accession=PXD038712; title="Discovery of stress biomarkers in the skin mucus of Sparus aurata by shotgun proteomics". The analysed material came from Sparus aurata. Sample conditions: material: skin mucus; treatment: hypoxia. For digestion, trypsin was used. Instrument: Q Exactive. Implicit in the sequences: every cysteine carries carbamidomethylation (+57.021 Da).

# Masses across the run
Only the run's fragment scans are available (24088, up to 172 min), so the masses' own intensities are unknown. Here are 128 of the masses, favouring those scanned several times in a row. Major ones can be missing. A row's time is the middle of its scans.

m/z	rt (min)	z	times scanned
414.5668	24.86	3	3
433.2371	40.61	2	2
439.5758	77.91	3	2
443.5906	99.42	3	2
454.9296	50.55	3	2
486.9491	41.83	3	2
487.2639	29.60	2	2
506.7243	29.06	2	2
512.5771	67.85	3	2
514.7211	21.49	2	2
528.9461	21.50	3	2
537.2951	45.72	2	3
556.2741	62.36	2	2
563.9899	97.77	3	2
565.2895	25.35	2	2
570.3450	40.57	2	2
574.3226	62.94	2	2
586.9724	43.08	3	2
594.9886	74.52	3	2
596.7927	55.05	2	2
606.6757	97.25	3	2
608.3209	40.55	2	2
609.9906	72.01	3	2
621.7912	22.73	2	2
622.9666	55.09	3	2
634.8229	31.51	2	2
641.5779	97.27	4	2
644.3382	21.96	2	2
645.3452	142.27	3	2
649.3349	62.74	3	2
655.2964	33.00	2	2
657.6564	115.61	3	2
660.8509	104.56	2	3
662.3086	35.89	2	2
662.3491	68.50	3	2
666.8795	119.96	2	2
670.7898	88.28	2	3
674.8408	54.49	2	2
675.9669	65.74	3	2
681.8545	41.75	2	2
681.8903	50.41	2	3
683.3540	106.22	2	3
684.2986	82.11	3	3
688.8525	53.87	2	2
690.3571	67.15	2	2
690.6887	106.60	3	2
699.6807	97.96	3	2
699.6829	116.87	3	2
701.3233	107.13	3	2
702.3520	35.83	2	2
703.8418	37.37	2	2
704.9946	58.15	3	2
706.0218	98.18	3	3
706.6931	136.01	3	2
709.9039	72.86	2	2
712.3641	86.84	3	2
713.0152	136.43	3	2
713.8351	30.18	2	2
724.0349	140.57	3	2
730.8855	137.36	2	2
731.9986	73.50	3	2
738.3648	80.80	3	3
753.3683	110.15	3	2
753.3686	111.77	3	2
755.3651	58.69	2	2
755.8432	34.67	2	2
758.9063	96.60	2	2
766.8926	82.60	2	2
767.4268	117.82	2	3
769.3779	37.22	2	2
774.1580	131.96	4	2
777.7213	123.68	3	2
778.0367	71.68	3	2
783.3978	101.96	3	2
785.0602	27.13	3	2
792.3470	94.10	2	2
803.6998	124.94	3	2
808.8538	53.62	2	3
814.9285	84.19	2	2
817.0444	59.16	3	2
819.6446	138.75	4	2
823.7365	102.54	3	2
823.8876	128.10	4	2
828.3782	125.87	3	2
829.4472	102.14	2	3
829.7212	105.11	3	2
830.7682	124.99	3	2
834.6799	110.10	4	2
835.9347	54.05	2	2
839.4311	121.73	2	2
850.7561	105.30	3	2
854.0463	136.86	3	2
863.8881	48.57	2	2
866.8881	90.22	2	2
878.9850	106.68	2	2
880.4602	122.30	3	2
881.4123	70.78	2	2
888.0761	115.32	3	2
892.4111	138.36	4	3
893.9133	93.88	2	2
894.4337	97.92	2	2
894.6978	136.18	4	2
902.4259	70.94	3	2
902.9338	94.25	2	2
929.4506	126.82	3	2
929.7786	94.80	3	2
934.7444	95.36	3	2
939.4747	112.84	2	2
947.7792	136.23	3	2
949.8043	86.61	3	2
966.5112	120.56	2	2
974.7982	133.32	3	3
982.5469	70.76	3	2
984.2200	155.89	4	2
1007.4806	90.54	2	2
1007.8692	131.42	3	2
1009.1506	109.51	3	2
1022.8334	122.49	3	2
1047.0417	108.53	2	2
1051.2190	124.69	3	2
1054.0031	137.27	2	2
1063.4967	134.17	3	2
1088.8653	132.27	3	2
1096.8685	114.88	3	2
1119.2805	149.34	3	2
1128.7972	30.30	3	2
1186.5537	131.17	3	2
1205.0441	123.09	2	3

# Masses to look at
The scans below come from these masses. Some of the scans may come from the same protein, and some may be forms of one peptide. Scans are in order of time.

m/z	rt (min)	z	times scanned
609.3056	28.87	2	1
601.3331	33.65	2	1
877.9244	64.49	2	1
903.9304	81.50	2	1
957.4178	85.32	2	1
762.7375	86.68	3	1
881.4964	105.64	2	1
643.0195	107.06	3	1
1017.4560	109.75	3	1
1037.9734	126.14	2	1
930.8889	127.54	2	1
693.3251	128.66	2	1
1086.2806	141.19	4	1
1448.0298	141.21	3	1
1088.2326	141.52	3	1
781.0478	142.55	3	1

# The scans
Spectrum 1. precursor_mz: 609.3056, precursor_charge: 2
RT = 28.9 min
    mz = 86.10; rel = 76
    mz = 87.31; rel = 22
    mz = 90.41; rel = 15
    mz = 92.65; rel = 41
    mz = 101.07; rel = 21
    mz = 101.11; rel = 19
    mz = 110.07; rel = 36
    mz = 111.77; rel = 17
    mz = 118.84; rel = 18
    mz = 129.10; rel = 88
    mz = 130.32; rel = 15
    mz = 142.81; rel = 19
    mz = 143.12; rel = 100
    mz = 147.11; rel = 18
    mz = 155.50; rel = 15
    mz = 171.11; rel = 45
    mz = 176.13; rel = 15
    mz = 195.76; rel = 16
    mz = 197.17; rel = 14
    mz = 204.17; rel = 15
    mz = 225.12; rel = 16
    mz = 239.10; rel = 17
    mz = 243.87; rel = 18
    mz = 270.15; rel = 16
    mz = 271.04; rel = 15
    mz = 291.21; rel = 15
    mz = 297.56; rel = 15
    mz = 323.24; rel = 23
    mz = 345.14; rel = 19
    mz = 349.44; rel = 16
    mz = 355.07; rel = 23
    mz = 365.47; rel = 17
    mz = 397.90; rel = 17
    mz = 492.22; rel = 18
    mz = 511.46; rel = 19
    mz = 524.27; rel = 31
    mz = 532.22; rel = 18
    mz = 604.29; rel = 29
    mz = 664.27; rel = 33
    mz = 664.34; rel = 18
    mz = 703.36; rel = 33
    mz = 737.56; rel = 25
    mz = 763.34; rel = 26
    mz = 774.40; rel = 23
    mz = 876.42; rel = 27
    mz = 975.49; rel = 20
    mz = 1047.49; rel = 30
Rank 1: AVSDAAVEAEAGK (0.90)
Source protein: Large ribosomal subunit protein bL9m (mrpl9, A0A671W1T4)
Ion assignments:
147.11  y1
604.29  y6
703.36  y7
774.40  y8
1047.49  y11
171.11  b2
129.10  y1-H2O
143.12  a2
345.14  SDAA internal
101.11  immonium K

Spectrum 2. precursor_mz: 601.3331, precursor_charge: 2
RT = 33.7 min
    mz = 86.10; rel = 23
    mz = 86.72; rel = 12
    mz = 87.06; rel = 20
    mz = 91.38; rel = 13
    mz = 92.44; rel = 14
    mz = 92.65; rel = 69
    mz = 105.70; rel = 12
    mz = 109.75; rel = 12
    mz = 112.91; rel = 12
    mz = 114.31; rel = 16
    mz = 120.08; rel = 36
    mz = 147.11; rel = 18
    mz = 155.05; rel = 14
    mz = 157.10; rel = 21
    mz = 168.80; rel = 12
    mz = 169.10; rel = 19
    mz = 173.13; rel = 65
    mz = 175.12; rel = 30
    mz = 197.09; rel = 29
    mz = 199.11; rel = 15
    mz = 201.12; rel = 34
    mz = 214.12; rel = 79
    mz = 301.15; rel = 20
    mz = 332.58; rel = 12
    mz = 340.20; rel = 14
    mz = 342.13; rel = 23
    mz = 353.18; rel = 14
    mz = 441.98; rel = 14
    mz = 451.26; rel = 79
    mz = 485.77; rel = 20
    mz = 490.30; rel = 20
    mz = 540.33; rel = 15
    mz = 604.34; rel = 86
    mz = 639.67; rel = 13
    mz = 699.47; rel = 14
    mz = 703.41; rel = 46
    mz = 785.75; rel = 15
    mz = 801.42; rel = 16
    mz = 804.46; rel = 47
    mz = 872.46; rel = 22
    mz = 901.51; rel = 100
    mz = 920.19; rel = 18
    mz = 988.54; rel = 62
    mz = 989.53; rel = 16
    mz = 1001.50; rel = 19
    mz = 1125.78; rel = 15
Rank 1: VNSPTVNTTLR (0.99)
Source protein: Kinesin light chain (klc1b, A0A671W9M0)
Ion assignments:
175.12  y1
490.30  y4
604.34  y5
703.41  y6
804.46  y7
901.51  y8
451.26  y8^2
988.54  y9
214.12  b2
301.15  b3
485.77  y9-H2O^2
197.09  b2-NH3
173.13  TV-CO internal
199.11  PT internal
201.12  TV internal
86.10  immonium L/I
87.06  immonium N

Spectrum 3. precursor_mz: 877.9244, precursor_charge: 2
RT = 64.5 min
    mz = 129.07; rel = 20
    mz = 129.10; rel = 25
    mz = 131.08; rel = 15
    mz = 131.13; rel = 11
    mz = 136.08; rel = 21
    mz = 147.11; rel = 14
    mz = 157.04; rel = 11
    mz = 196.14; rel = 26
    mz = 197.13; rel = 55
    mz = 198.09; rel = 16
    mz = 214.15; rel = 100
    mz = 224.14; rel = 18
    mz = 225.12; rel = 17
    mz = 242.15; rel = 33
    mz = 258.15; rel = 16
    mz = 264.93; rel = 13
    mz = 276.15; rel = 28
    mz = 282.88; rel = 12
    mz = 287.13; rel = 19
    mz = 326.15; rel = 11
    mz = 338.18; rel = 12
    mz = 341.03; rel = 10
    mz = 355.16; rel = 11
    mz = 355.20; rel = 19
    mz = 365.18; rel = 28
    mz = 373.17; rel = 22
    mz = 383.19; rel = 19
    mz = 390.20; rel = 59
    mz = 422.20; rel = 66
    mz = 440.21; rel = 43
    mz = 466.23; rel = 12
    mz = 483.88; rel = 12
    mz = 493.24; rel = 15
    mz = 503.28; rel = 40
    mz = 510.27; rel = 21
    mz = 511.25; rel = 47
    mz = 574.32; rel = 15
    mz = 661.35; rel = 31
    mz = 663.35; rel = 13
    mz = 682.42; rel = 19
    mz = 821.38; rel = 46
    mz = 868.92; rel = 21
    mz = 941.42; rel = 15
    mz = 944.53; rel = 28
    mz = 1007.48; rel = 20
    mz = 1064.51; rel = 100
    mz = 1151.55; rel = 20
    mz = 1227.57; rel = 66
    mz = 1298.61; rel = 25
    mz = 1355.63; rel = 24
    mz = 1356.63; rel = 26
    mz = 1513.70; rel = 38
Rank 1: QIGTGAYGSVCSAINEK (0.99)
Source protein: mitogen-activated protein kinase (mapk13, A0A671W2E9)
Ion assignments:
147.11  y1
276.15  y2
390.20  y3
503.28  y4
574.32  y5
661.35  y6
821.38  y7
1007.48  y9
1064.51  y10
1227.57  y11
1298.61  y12
1355.63  y13
1513.70  y15
242.15  b2
129.10  y1-H2O
258.15  y2-H2O
373.17  y3-NH3
224.14  b2-H2O
225.12  b2-NH3
383.19  b4-NH3
440.21  b5-NH3
510.27  b6-H2O
511.25  b6-NH3
214.15  a2
868.92  prec-H2O^2
129.07  GA internal
287.13  GTGA internal
136.08  immonium Y
1356.63  y13 M+1

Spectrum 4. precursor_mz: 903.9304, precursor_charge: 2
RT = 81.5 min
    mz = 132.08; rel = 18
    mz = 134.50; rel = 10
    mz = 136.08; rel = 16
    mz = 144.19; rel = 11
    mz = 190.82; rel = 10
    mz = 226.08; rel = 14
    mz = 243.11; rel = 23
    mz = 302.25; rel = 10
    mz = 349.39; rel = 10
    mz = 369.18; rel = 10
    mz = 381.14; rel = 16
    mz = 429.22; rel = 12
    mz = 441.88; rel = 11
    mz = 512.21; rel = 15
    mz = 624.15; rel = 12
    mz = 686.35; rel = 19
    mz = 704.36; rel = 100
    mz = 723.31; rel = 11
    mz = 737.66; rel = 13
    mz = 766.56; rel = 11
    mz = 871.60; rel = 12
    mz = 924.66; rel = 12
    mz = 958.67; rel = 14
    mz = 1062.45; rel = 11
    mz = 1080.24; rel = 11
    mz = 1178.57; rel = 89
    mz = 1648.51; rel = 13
Rank 1: NQGETVPFTEPPESFK (0.60)
Source protein: Leucine rich pentatricopeptide repeat containing (LRPPRC, A0A671YBL8), if the peptide is right
Ion assignments:
704.36  y6
1178.57  y10
243.11  b2
686.35  y6-H2O
226.08  b2-NH3
512.21  b5-H2O

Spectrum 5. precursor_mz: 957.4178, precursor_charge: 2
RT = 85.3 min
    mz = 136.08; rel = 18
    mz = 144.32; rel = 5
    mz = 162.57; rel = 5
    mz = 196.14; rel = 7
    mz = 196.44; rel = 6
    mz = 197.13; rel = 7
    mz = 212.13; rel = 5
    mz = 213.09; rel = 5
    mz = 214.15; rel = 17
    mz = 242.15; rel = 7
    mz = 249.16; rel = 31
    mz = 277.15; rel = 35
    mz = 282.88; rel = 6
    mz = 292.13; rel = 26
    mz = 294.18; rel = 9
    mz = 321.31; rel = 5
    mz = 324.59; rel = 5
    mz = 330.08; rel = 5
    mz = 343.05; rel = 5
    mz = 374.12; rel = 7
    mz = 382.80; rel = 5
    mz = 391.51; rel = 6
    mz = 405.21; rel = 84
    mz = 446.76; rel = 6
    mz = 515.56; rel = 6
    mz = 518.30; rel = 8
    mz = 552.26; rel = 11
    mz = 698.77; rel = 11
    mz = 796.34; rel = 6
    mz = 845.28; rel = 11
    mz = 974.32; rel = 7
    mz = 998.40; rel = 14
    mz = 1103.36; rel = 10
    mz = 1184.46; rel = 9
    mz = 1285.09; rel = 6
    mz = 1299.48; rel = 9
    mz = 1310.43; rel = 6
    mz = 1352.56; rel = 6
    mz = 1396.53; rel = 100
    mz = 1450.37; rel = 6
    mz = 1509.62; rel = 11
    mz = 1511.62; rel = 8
Rank 1: IYQLPDADSDEDEEFK (0.99)
Source protein: Zgc:63587 (zgc:63587, A0A671TJX2)
Ion assignments:
294.18  y2
552.26  y4
796.34  y6
998.40  y8
1184.46  y10
1299.48  y11
1396.53  y12
698.77  y12^2
1509.62  y13
277.15  b2
405.21  b3
518.30  b4
249.16  a2
213.09  PD internal
214.15  QL-CO internal
242.15  QL internal
292.13  YQ internal
374.12  EDE internal
136.08  immonium Y

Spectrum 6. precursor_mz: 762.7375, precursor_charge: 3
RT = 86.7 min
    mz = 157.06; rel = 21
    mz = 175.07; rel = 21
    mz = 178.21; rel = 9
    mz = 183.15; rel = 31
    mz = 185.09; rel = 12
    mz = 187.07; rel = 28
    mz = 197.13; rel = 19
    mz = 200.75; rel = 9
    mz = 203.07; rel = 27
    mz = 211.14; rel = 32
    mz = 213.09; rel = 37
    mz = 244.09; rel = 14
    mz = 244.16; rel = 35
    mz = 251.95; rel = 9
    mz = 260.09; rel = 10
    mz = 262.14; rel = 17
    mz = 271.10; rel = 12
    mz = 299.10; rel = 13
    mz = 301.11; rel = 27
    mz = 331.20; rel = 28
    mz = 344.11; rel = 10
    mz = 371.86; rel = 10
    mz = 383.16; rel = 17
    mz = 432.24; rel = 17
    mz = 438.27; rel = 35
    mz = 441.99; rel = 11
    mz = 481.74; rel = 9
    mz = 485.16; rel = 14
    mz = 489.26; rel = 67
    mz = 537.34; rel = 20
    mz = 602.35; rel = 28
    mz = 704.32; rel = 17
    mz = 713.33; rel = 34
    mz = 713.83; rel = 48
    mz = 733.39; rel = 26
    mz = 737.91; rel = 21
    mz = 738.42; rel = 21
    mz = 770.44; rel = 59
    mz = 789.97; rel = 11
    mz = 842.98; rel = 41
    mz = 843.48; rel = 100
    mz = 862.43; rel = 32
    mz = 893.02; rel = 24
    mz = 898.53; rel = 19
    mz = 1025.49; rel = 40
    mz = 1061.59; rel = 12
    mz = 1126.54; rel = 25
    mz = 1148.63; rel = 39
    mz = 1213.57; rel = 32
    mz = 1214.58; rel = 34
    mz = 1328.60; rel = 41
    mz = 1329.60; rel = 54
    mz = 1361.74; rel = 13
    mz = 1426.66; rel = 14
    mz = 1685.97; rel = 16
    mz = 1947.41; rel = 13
Rank 1: SDGGGEVPILNVSYKPQTISPK (0.98)
Source protein: ATP-binding cassette sub-family E member 1 (ABCE1, A0A671TQV9)
Ion assignments:
244.16  y2
331.20  y3
770.44  y7
898.53  y8
1061.59  y9
1148.63  y10
1361.74  y12
737.91  y13^2
842.98  y15^2
203.07  b2
260.09  b3
299.10  b4-H2O
485.16  b6-H2O
862.43  b17-H2O^2
175.07  a2
244.09  GGE internal
301.11  GGGE internal
438.27  PILN internal
537.34  PILNV internal

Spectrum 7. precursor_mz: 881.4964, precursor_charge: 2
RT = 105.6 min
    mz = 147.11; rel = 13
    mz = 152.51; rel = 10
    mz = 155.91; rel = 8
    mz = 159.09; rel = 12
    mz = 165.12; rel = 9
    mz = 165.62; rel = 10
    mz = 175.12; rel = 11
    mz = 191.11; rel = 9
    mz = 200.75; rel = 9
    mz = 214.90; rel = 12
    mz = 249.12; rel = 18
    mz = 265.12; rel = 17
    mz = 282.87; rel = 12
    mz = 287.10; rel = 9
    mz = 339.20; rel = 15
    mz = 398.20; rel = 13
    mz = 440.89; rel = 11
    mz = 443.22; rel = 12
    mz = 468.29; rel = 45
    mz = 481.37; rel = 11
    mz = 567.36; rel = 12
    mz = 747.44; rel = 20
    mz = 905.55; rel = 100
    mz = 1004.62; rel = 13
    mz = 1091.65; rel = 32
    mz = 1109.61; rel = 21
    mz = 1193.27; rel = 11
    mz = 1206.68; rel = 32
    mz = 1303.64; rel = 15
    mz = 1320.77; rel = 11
Rank 1: LGGTNLDSVPLQVPVPR (0.99)
Source protein: Far upstream element-binding protein 3-like (LOC115581238, A0A671TMN4)
Ion assignments:
175.12  y1
468.29  y4
567.36  y5
905.55  y8
1004.62  y9
1091.65  y10
1206.68  y11
443.22  b5
339.20  PLQ internal

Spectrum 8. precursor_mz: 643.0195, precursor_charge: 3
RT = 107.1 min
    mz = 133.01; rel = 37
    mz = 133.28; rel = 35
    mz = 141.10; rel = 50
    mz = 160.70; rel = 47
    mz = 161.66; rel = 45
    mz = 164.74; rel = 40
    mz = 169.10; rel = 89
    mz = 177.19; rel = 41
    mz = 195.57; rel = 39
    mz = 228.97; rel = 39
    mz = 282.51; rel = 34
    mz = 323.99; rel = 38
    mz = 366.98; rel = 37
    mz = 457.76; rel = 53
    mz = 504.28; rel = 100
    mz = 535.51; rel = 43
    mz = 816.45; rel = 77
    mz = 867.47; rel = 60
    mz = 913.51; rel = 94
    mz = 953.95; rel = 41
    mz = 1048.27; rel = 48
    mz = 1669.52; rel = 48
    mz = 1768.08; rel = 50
Rank 1: not identified

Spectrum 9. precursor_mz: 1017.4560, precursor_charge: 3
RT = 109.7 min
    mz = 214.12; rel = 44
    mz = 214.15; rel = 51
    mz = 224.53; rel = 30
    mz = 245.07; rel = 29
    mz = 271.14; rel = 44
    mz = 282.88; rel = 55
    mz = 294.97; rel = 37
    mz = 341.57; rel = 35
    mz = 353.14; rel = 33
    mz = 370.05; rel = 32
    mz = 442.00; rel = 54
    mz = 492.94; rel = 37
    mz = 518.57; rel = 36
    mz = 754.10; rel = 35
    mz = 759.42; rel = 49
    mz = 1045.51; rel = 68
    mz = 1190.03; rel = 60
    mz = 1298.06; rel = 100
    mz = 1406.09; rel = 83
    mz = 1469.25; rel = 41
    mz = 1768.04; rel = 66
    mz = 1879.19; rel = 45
Rank 1: NVGIFLKNDDEEDEEEEGNDAEELLGK (0.60)
Source protein: FACT complex subunit (SUPT16H, A0A671XDS0), if the peptide is right
Ion assignments:
759.42  y7
1045.51  y10
214.12  b2
271.14  b3

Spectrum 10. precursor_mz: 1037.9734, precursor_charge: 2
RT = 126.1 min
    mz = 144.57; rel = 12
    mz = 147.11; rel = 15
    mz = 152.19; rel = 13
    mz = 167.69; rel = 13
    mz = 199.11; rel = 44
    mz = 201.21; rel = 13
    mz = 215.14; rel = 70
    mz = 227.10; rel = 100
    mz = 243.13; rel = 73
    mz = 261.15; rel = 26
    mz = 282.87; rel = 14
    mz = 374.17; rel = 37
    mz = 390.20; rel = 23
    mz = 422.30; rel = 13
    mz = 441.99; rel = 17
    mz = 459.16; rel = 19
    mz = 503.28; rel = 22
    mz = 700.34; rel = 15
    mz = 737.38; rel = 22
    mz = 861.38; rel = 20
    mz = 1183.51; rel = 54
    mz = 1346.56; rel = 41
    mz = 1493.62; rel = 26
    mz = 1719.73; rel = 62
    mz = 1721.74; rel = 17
Rank 1: ELIPEFYGNDCSFLENK (0.99)
Source protein: Neutral sphingomyelinase activation associated factor (NSMAF, A0A671UKN2)
Ion assignments:
147.11  y1
261.15  y2
390.20  y3
503.28  y4
737.38  y6
1183.51  y10
1346.56  y11
1493.62  y12
1719.73  y14
243.13  b2
215.14  a2
199.11  PE-CO internal
227.10  PE internal
374.17  PEF internal

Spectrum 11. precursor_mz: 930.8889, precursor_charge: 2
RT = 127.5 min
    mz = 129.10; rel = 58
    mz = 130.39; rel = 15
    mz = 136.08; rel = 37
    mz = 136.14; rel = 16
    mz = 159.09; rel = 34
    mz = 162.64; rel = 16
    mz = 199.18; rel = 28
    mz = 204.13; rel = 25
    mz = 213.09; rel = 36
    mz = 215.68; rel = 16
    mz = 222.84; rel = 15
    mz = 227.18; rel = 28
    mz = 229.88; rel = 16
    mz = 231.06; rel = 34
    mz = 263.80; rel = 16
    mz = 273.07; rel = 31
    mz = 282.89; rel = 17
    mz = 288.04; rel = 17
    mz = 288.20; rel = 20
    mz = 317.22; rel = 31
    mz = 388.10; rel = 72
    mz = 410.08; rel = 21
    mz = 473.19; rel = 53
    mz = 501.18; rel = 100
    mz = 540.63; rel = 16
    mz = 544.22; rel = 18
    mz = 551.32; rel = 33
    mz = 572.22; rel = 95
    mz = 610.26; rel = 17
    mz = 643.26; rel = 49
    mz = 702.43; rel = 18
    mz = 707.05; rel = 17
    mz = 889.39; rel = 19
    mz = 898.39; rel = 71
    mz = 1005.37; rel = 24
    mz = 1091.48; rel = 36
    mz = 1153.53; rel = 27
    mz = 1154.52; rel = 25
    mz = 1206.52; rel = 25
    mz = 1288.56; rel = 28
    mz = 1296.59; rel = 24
Rank 1: unassigned

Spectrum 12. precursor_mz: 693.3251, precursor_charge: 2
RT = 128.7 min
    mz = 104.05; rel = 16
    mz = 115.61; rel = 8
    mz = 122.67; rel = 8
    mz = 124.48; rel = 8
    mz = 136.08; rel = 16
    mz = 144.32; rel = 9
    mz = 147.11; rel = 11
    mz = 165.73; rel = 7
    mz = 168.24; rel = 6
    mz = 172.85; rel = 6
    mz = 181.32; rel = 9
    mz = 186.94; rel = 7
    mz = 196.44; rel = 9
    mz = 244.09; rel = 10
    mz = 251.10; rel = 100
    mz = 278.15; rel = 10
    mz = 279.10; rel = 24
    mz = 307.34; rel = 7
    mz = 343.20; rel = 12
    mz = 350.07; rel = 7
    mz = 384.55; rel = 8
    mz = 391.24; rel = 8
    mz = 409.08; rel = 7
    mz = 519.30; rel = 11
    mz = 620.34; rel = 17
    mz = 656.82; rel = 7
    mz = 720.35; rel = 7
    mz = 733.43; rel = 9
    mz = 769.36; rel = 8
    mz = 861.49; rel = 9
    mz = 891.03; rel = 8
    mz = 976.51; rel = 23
Rank 1: DYMDQLTQIMK (0.99)
Source protein: mitogen-activated protein kinase (mapk13, A0A671W2E9)
Ion assignments:
147.11  y1
278.15  y2
391.24  y3
519.30  y4
620.34  y5
733.43  y6
861.49  y7
976.51  y8
279.10  b2
251.10  a2
244.09  DQ internal
343.20  QLT internal
104.05  immonium M
136.08  immonium Y

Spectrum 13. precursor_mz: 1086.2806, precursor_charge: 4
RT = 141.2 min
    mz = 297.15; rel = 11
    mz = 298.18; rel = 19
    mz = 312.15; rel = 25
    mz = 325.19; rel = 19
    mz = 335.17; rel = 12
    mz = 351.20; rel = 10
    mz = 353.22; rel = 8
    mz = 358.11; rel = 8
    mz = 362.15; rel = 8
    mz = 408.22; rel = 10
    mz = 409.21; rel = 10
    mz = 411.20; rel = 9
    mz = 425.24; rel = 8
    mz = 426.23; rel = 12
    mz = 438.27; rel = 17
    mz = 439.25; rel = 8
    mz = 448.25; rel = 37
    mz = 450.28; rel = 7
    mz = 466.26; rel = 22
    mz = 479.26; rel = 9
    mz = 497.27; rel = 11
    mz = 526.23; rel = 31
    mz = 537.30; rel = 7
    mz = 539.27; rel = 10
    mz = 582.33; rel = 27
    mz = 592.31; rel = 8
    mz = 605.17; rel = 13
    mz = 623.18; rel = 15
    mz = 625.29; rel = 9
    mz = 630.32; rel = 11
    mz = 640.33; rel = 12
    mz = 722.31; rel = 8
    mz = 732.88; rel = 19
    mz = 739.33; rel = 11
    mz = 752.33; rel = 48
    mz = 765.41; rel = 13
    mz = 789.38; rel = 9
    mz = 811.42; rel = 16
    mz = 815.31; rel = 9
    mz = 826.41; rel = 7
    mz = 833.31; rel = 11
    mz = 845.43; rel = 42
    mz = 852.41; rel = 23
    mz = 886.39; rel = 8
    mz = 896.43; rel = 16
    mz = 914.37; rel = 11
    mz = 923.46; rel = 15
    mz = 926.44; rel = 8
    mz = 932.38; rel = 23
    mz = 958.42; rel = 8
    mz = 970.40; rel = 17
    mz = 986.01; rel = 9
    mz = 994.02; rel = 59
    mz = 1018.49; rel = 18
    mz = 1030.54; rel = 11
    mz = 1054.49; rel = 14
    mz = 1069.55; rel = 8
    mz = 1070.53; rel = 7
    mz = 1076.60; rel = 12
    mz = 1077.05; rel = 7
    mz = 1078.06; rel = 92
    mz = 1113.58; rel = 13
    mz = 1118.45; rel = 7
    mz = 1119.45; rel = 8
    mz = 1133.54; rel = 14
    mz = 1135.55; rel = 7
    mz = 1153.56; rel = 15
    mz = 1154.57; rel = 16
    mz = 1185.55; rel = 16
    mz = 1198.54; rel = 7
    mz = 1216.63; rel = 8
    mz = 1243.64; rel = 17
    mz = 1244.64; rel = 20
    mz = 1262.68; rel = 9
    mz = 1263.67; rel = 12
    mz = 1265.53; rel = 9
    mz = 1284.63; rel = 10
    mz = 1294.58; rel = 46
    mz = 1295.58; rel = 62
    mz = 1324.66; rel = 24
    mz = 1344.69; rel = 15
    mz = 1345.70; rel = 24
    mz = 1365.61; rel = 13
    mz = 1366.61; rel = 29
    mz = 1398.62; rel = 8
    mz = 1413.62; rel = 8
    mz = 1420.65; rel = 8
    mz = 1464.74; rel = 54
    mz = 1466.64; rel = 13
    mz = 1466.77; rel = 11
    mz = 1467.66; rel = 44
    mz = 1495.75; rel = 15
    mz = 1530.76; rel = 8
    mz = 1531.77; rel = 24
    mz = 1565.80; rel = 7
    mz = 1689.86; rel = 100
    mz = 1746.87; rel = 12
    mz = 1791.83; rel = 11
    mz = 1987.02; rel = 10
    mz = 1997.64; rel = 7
Rank 1: EMDSCPIVGEFPAQNDVNLAPAPSLPQPTLVQDMTEFKR (0.90)
Source protein: Insulin-degrading enzyme (IDE, A0A671UB15)
Ion assignments:
450.28  y3
811.42  y6
926.44  y7
1054.49  y8
1153.56  y9
1464.74  y12
732.88  y12^2
1689.86  y14
845.43  y14^2
1987.02  y17
994.02  y17^2
1078.06  y19^2
1113.58  y20^2
623.18  b5
833.31  b7
932.38  b8
1118.45  b10
1265.53  b11
1135.55  y9-H2O
1069.55  y19-NH3^2
1530.76  y28-NH3^2
1746.87  y32-NH3^2
358.11  b3-H2O
605.17  b5-H2O
815.31  b7-H2O
914.37  b8-H2O
297.15  PAQ internal
298.18  PSL internal
353.22  LAPA internal
411.20  PAQN internal
426.23  SLPQ internal
466.26  PAPSL internal
526.23  PAQND internal
537.30  PQPTL internal
625.29  PAQNDV internal
1119.45  b10 M+1
1154.57  y9 M+1

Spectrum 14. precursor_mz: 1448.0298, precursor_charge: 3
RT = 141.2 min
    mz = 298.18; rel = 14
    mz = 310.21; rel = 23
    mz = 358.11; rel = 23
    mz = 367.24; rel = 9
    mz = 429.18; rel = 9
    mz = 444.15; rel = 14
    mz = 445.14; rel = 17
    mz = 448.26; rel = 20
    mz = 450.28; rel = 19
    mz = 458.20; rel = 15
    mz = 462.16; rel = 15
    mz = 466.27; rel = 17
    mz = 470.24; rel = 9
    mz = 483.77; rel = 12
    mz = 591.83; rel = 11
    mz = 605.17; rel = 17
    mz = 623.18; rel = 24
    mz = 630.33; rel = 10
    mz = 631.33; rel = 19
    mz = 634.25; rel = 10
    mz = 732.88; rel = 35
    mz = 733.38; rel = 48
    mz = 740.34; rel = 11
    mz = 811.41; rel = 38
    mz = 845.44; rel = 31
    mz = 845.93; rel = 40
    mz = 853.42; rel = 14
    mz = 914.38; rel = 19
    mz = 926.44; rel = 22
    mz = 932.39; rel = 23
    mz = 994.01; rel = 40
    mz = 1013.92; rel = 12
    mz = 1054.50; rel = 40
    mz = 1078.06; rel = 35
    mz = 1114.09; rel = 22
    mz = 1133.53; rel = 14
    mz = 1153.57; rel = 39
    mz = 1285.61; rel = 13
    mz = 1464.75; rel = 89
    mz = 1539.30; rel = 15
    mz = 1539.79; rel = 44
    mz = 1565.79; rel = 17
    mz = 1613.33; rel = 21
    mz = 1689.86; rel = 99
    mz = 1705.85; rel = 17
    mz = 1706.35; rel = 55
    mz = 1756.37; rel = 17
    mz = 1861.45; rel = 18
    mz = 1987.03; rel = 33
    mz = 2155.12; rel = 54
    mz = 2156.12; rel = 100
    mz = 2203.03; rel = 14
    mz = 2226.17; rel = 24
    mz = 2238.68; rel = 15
The same neutral mass as scan 13, in a different charge state and at about the same time. The peaks in common include that scan's y9, y12, y12^2, y14, y14^2, y17, y17^2 and y19^2.
Rank 1: EMDSCPIVGEFPAQNDVNLAPAPSLPQPTLVQDMTEFKR (0.90)
Source protein: Insulin-degrading enzyme (IDE, A0A671UB15)
Ion assignments:
450.28  y3
811.41  y6
926.44  y7
1054.50  y8
1153.57  y9
1464.75  y12
732.88  y12^2
1689.86  y14
845.44  y14^2
1987.03  y17
994.01  y17^2
2155.12  y19
1078.06  y19^2
2226.17  y20
1539.30  y28^2
1705.85  y31^2
623.18  b5
932.39  b8
358.11  b3-H2O
445.14  b4-H2O
605.17  b5-H2O
914.38  b8-H2O
298.18  PSL internal
310.21  PIV internal
367.24  PIVG internal
458.20  SCPI internal
466.27  PAPSL internal
470.24  CPIV internal
733.38  y12^2 M+1
845.93  y14^2 M+1
1539.79  y28^2 M+1
1706.35  y31^2 M+1
2156.12  y19 M+1

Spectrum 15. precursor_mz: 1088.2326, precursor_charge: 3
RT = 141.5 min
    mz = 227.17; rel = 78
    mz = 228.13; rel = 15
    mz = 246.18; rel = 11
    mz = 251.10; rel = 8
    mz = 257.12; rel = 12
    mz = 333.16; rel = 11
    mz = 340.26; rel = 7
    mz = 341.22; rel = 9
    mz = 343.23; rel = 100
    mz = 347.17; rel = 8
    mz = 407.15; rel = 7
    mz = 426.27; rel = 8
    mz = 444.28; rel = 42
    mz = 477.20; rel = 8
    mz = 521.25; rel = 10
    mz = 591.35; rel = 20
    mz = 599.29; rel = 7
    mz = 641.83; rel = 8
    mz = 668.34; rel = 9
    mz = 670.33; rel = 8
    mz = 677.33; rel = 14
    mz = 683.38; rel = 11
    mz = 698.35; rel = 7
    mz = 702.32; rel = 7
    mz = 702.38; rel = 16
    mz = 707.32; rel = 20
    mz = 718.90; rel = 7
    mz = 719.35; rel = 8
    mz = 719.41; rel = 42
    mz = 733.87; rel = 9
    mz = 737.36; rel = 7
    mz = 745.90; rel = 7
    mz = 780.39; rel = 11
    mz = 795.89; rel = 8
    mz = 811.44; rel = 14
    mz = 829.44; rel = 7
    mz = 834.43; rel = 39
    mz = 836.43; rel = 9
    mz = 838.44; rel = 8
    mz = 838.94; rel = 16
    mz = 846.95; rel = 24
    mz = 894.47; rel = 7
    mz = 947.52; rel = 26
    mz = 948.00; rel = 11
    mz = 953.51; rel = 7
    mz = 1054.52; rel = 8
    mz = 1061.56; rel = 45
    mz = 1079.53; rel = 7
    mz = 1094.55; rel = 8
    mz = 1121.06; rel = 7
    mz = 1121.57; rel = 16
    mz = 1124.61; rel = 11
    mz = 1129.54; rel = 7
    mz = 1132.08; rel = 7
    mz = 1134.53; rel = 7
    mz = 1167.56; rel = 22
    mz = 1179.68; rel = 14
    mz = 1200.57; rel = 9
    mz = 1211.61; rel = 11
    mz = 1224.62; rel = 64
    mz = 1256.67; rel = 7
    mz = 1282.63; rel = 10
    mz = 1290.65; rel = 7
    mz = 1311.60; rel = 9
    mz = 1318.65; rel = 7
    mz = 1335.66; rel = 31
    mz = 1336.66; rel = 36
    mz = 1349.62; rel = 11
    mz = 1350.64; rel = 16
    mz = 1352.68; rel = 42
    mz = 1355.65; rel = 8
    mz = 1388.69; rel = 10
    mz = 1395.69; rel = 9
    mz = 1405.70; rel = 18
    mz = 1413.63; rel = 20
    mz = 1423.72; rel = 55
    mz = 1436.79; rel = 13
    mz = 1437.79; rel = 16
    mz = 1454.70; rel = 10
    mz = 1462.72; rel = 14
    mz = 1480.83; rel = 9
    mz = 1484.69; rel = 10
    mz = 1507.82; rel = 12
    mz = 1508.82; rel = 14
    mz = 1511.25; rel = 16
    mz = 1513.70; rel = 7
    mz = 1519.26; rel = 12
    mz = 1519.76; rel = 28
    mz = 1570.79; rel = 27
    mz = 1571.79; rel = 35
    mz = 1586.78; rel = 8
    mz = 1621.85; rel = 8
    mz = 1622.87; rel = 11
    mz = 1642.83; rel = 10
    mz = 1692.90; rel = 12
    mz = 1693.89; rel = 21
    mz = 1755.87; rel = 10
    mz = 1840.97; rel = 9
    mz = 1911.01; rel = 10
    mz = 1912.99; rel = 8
Rank 1: LLLNNDNLLREGAANAFAQYNLDQFTPVK (0.99)
Source protein: F-actin-capping protein subunit alpha (CAPZA2, A0A671V8Q1)
Ion assignments:
246.18  y2
343.23  y3
444.28  y4
591.35  y5
719.41  y6
834.43  y7
947.52  y8
1061.56  y9
1224.62  y10
1352.68  y11
1423.72  y12
1570.79  y13
1755.87  y15
1290.65  y23^2
227.17  b2
340.26  b3
683.38  b6
1179.68  b10
1436.79  b13
718.90  b13^2
1507.82  b14
1621.85  b15
811.44  b15^2
1692.90  b16
846.95  b16^2
1911.01  b18
1336.66  b24^2
426.27  y4-H2O
702.38  y6-NH3
1335.66  y11-NH3
1405.70  y12-H2O
780.39  b7-NH3
745.90  b14-NH3^2
838.44  b16-NH3^2
228.13  LN internal
257.12  AAN internal
333.16  NAF internal
341.22  LLN internal
347.17  FAQ internal
1437.79  b13 M+1
1508.82  b14 M+1
1571.79  y13 M+1
1622.87  b15 M+1
1693.89  b16 M+1

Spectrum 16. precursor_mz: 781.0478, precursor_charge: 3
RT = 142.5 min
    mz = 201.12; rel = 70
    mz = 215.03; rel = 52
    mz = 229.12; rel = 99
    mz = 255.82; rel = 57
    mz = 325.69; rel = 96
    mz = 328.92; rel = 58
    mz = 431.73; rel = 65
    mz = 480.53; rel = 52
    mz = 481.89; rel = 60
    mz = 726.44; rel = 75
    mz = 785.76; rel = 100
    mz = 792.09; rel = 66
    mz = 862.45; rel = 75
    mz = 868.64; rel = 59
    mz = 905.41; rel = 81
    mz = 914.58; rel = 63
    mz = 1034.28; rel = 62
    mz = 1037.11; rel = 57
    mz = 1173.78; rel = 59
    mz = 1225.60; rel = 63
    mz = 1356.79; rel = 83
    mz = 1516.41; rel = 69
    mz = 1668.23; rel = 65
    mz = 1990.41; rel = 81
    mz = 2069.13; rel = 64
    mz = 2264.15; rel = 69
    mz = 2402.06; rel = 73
Rank 1: DLLWYACDLTLDPDTAFRR (0.60)
Source protein: Neoverrucotoxin subunit beta-like (LOC115571480, A0A671Y352), if the peptide is right
Ion assignments:
325.69  y5^2
862.45  y7
431.73  y7^2
229.12  b2
201.12  a2

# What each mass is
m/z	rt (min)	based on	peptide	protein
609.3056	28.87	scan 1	AVSDAAVEAEAGK	mrpl9
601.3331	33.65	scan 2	VNSPTVNTTLR	klc1b
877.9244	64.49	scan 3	QIGTGAYGSVCSAINEK	mapk13
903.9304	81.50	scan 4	NQGETVPFTEPPESFK (uncertain)	LRPPRC, if the peptide is right
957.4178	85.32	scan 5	IYQLPDADSDEDEEFK	Zgc:63587 (A0A671TJX2)
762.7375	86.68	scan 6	SDGGGEVPILNVSYKPQTISPK	ABCE1
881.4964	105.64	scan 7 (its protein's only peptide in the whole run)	LGGTNLDSVPLQVPVPR	Far upstream element-binding protein 3-like (A0A671TMN4) (rests on one peptide)
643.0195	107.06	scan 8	unknown	-
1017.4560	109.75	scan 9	NVGIFLKNDDEEDEEEEGNDAEELLGK (uncertain)	SUPT16H, if the peptide is right
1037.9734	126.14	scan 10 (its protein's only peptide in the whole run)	ELIPEFYGNDCSFLENK	NSMAF (rests on one peptide)
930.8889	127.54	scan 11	unknown	-
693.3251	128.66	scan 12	DYMDQLTQIMK	mapk13
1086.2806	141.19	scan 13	EMDSCPIVGEFPAQNDVNLAPAPSLPQPTLVQDMTEFKR	IDE
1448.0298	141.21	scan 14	EMDSCPIVGEFPAQNDVNLAPAPSLPQPTLVQDMTEFKR	IDE
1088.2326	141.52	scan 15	LLLNNDNLLREGAANAFAQYNLDQFTPVK	CAPZA2
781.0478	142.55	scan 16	DLLWYACDLTLDPDTAFRR (uncertain)	Neoverrucotoxin subunit beta-like (A0A671Y352), if the peptide is right

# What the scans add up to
- Scans 3 and 12: 2 peptides of mitogen-activated protein kinase (mapk13, A0A671W2E9). These scans cover residues 28-44 and 224-234 of its 363 residues.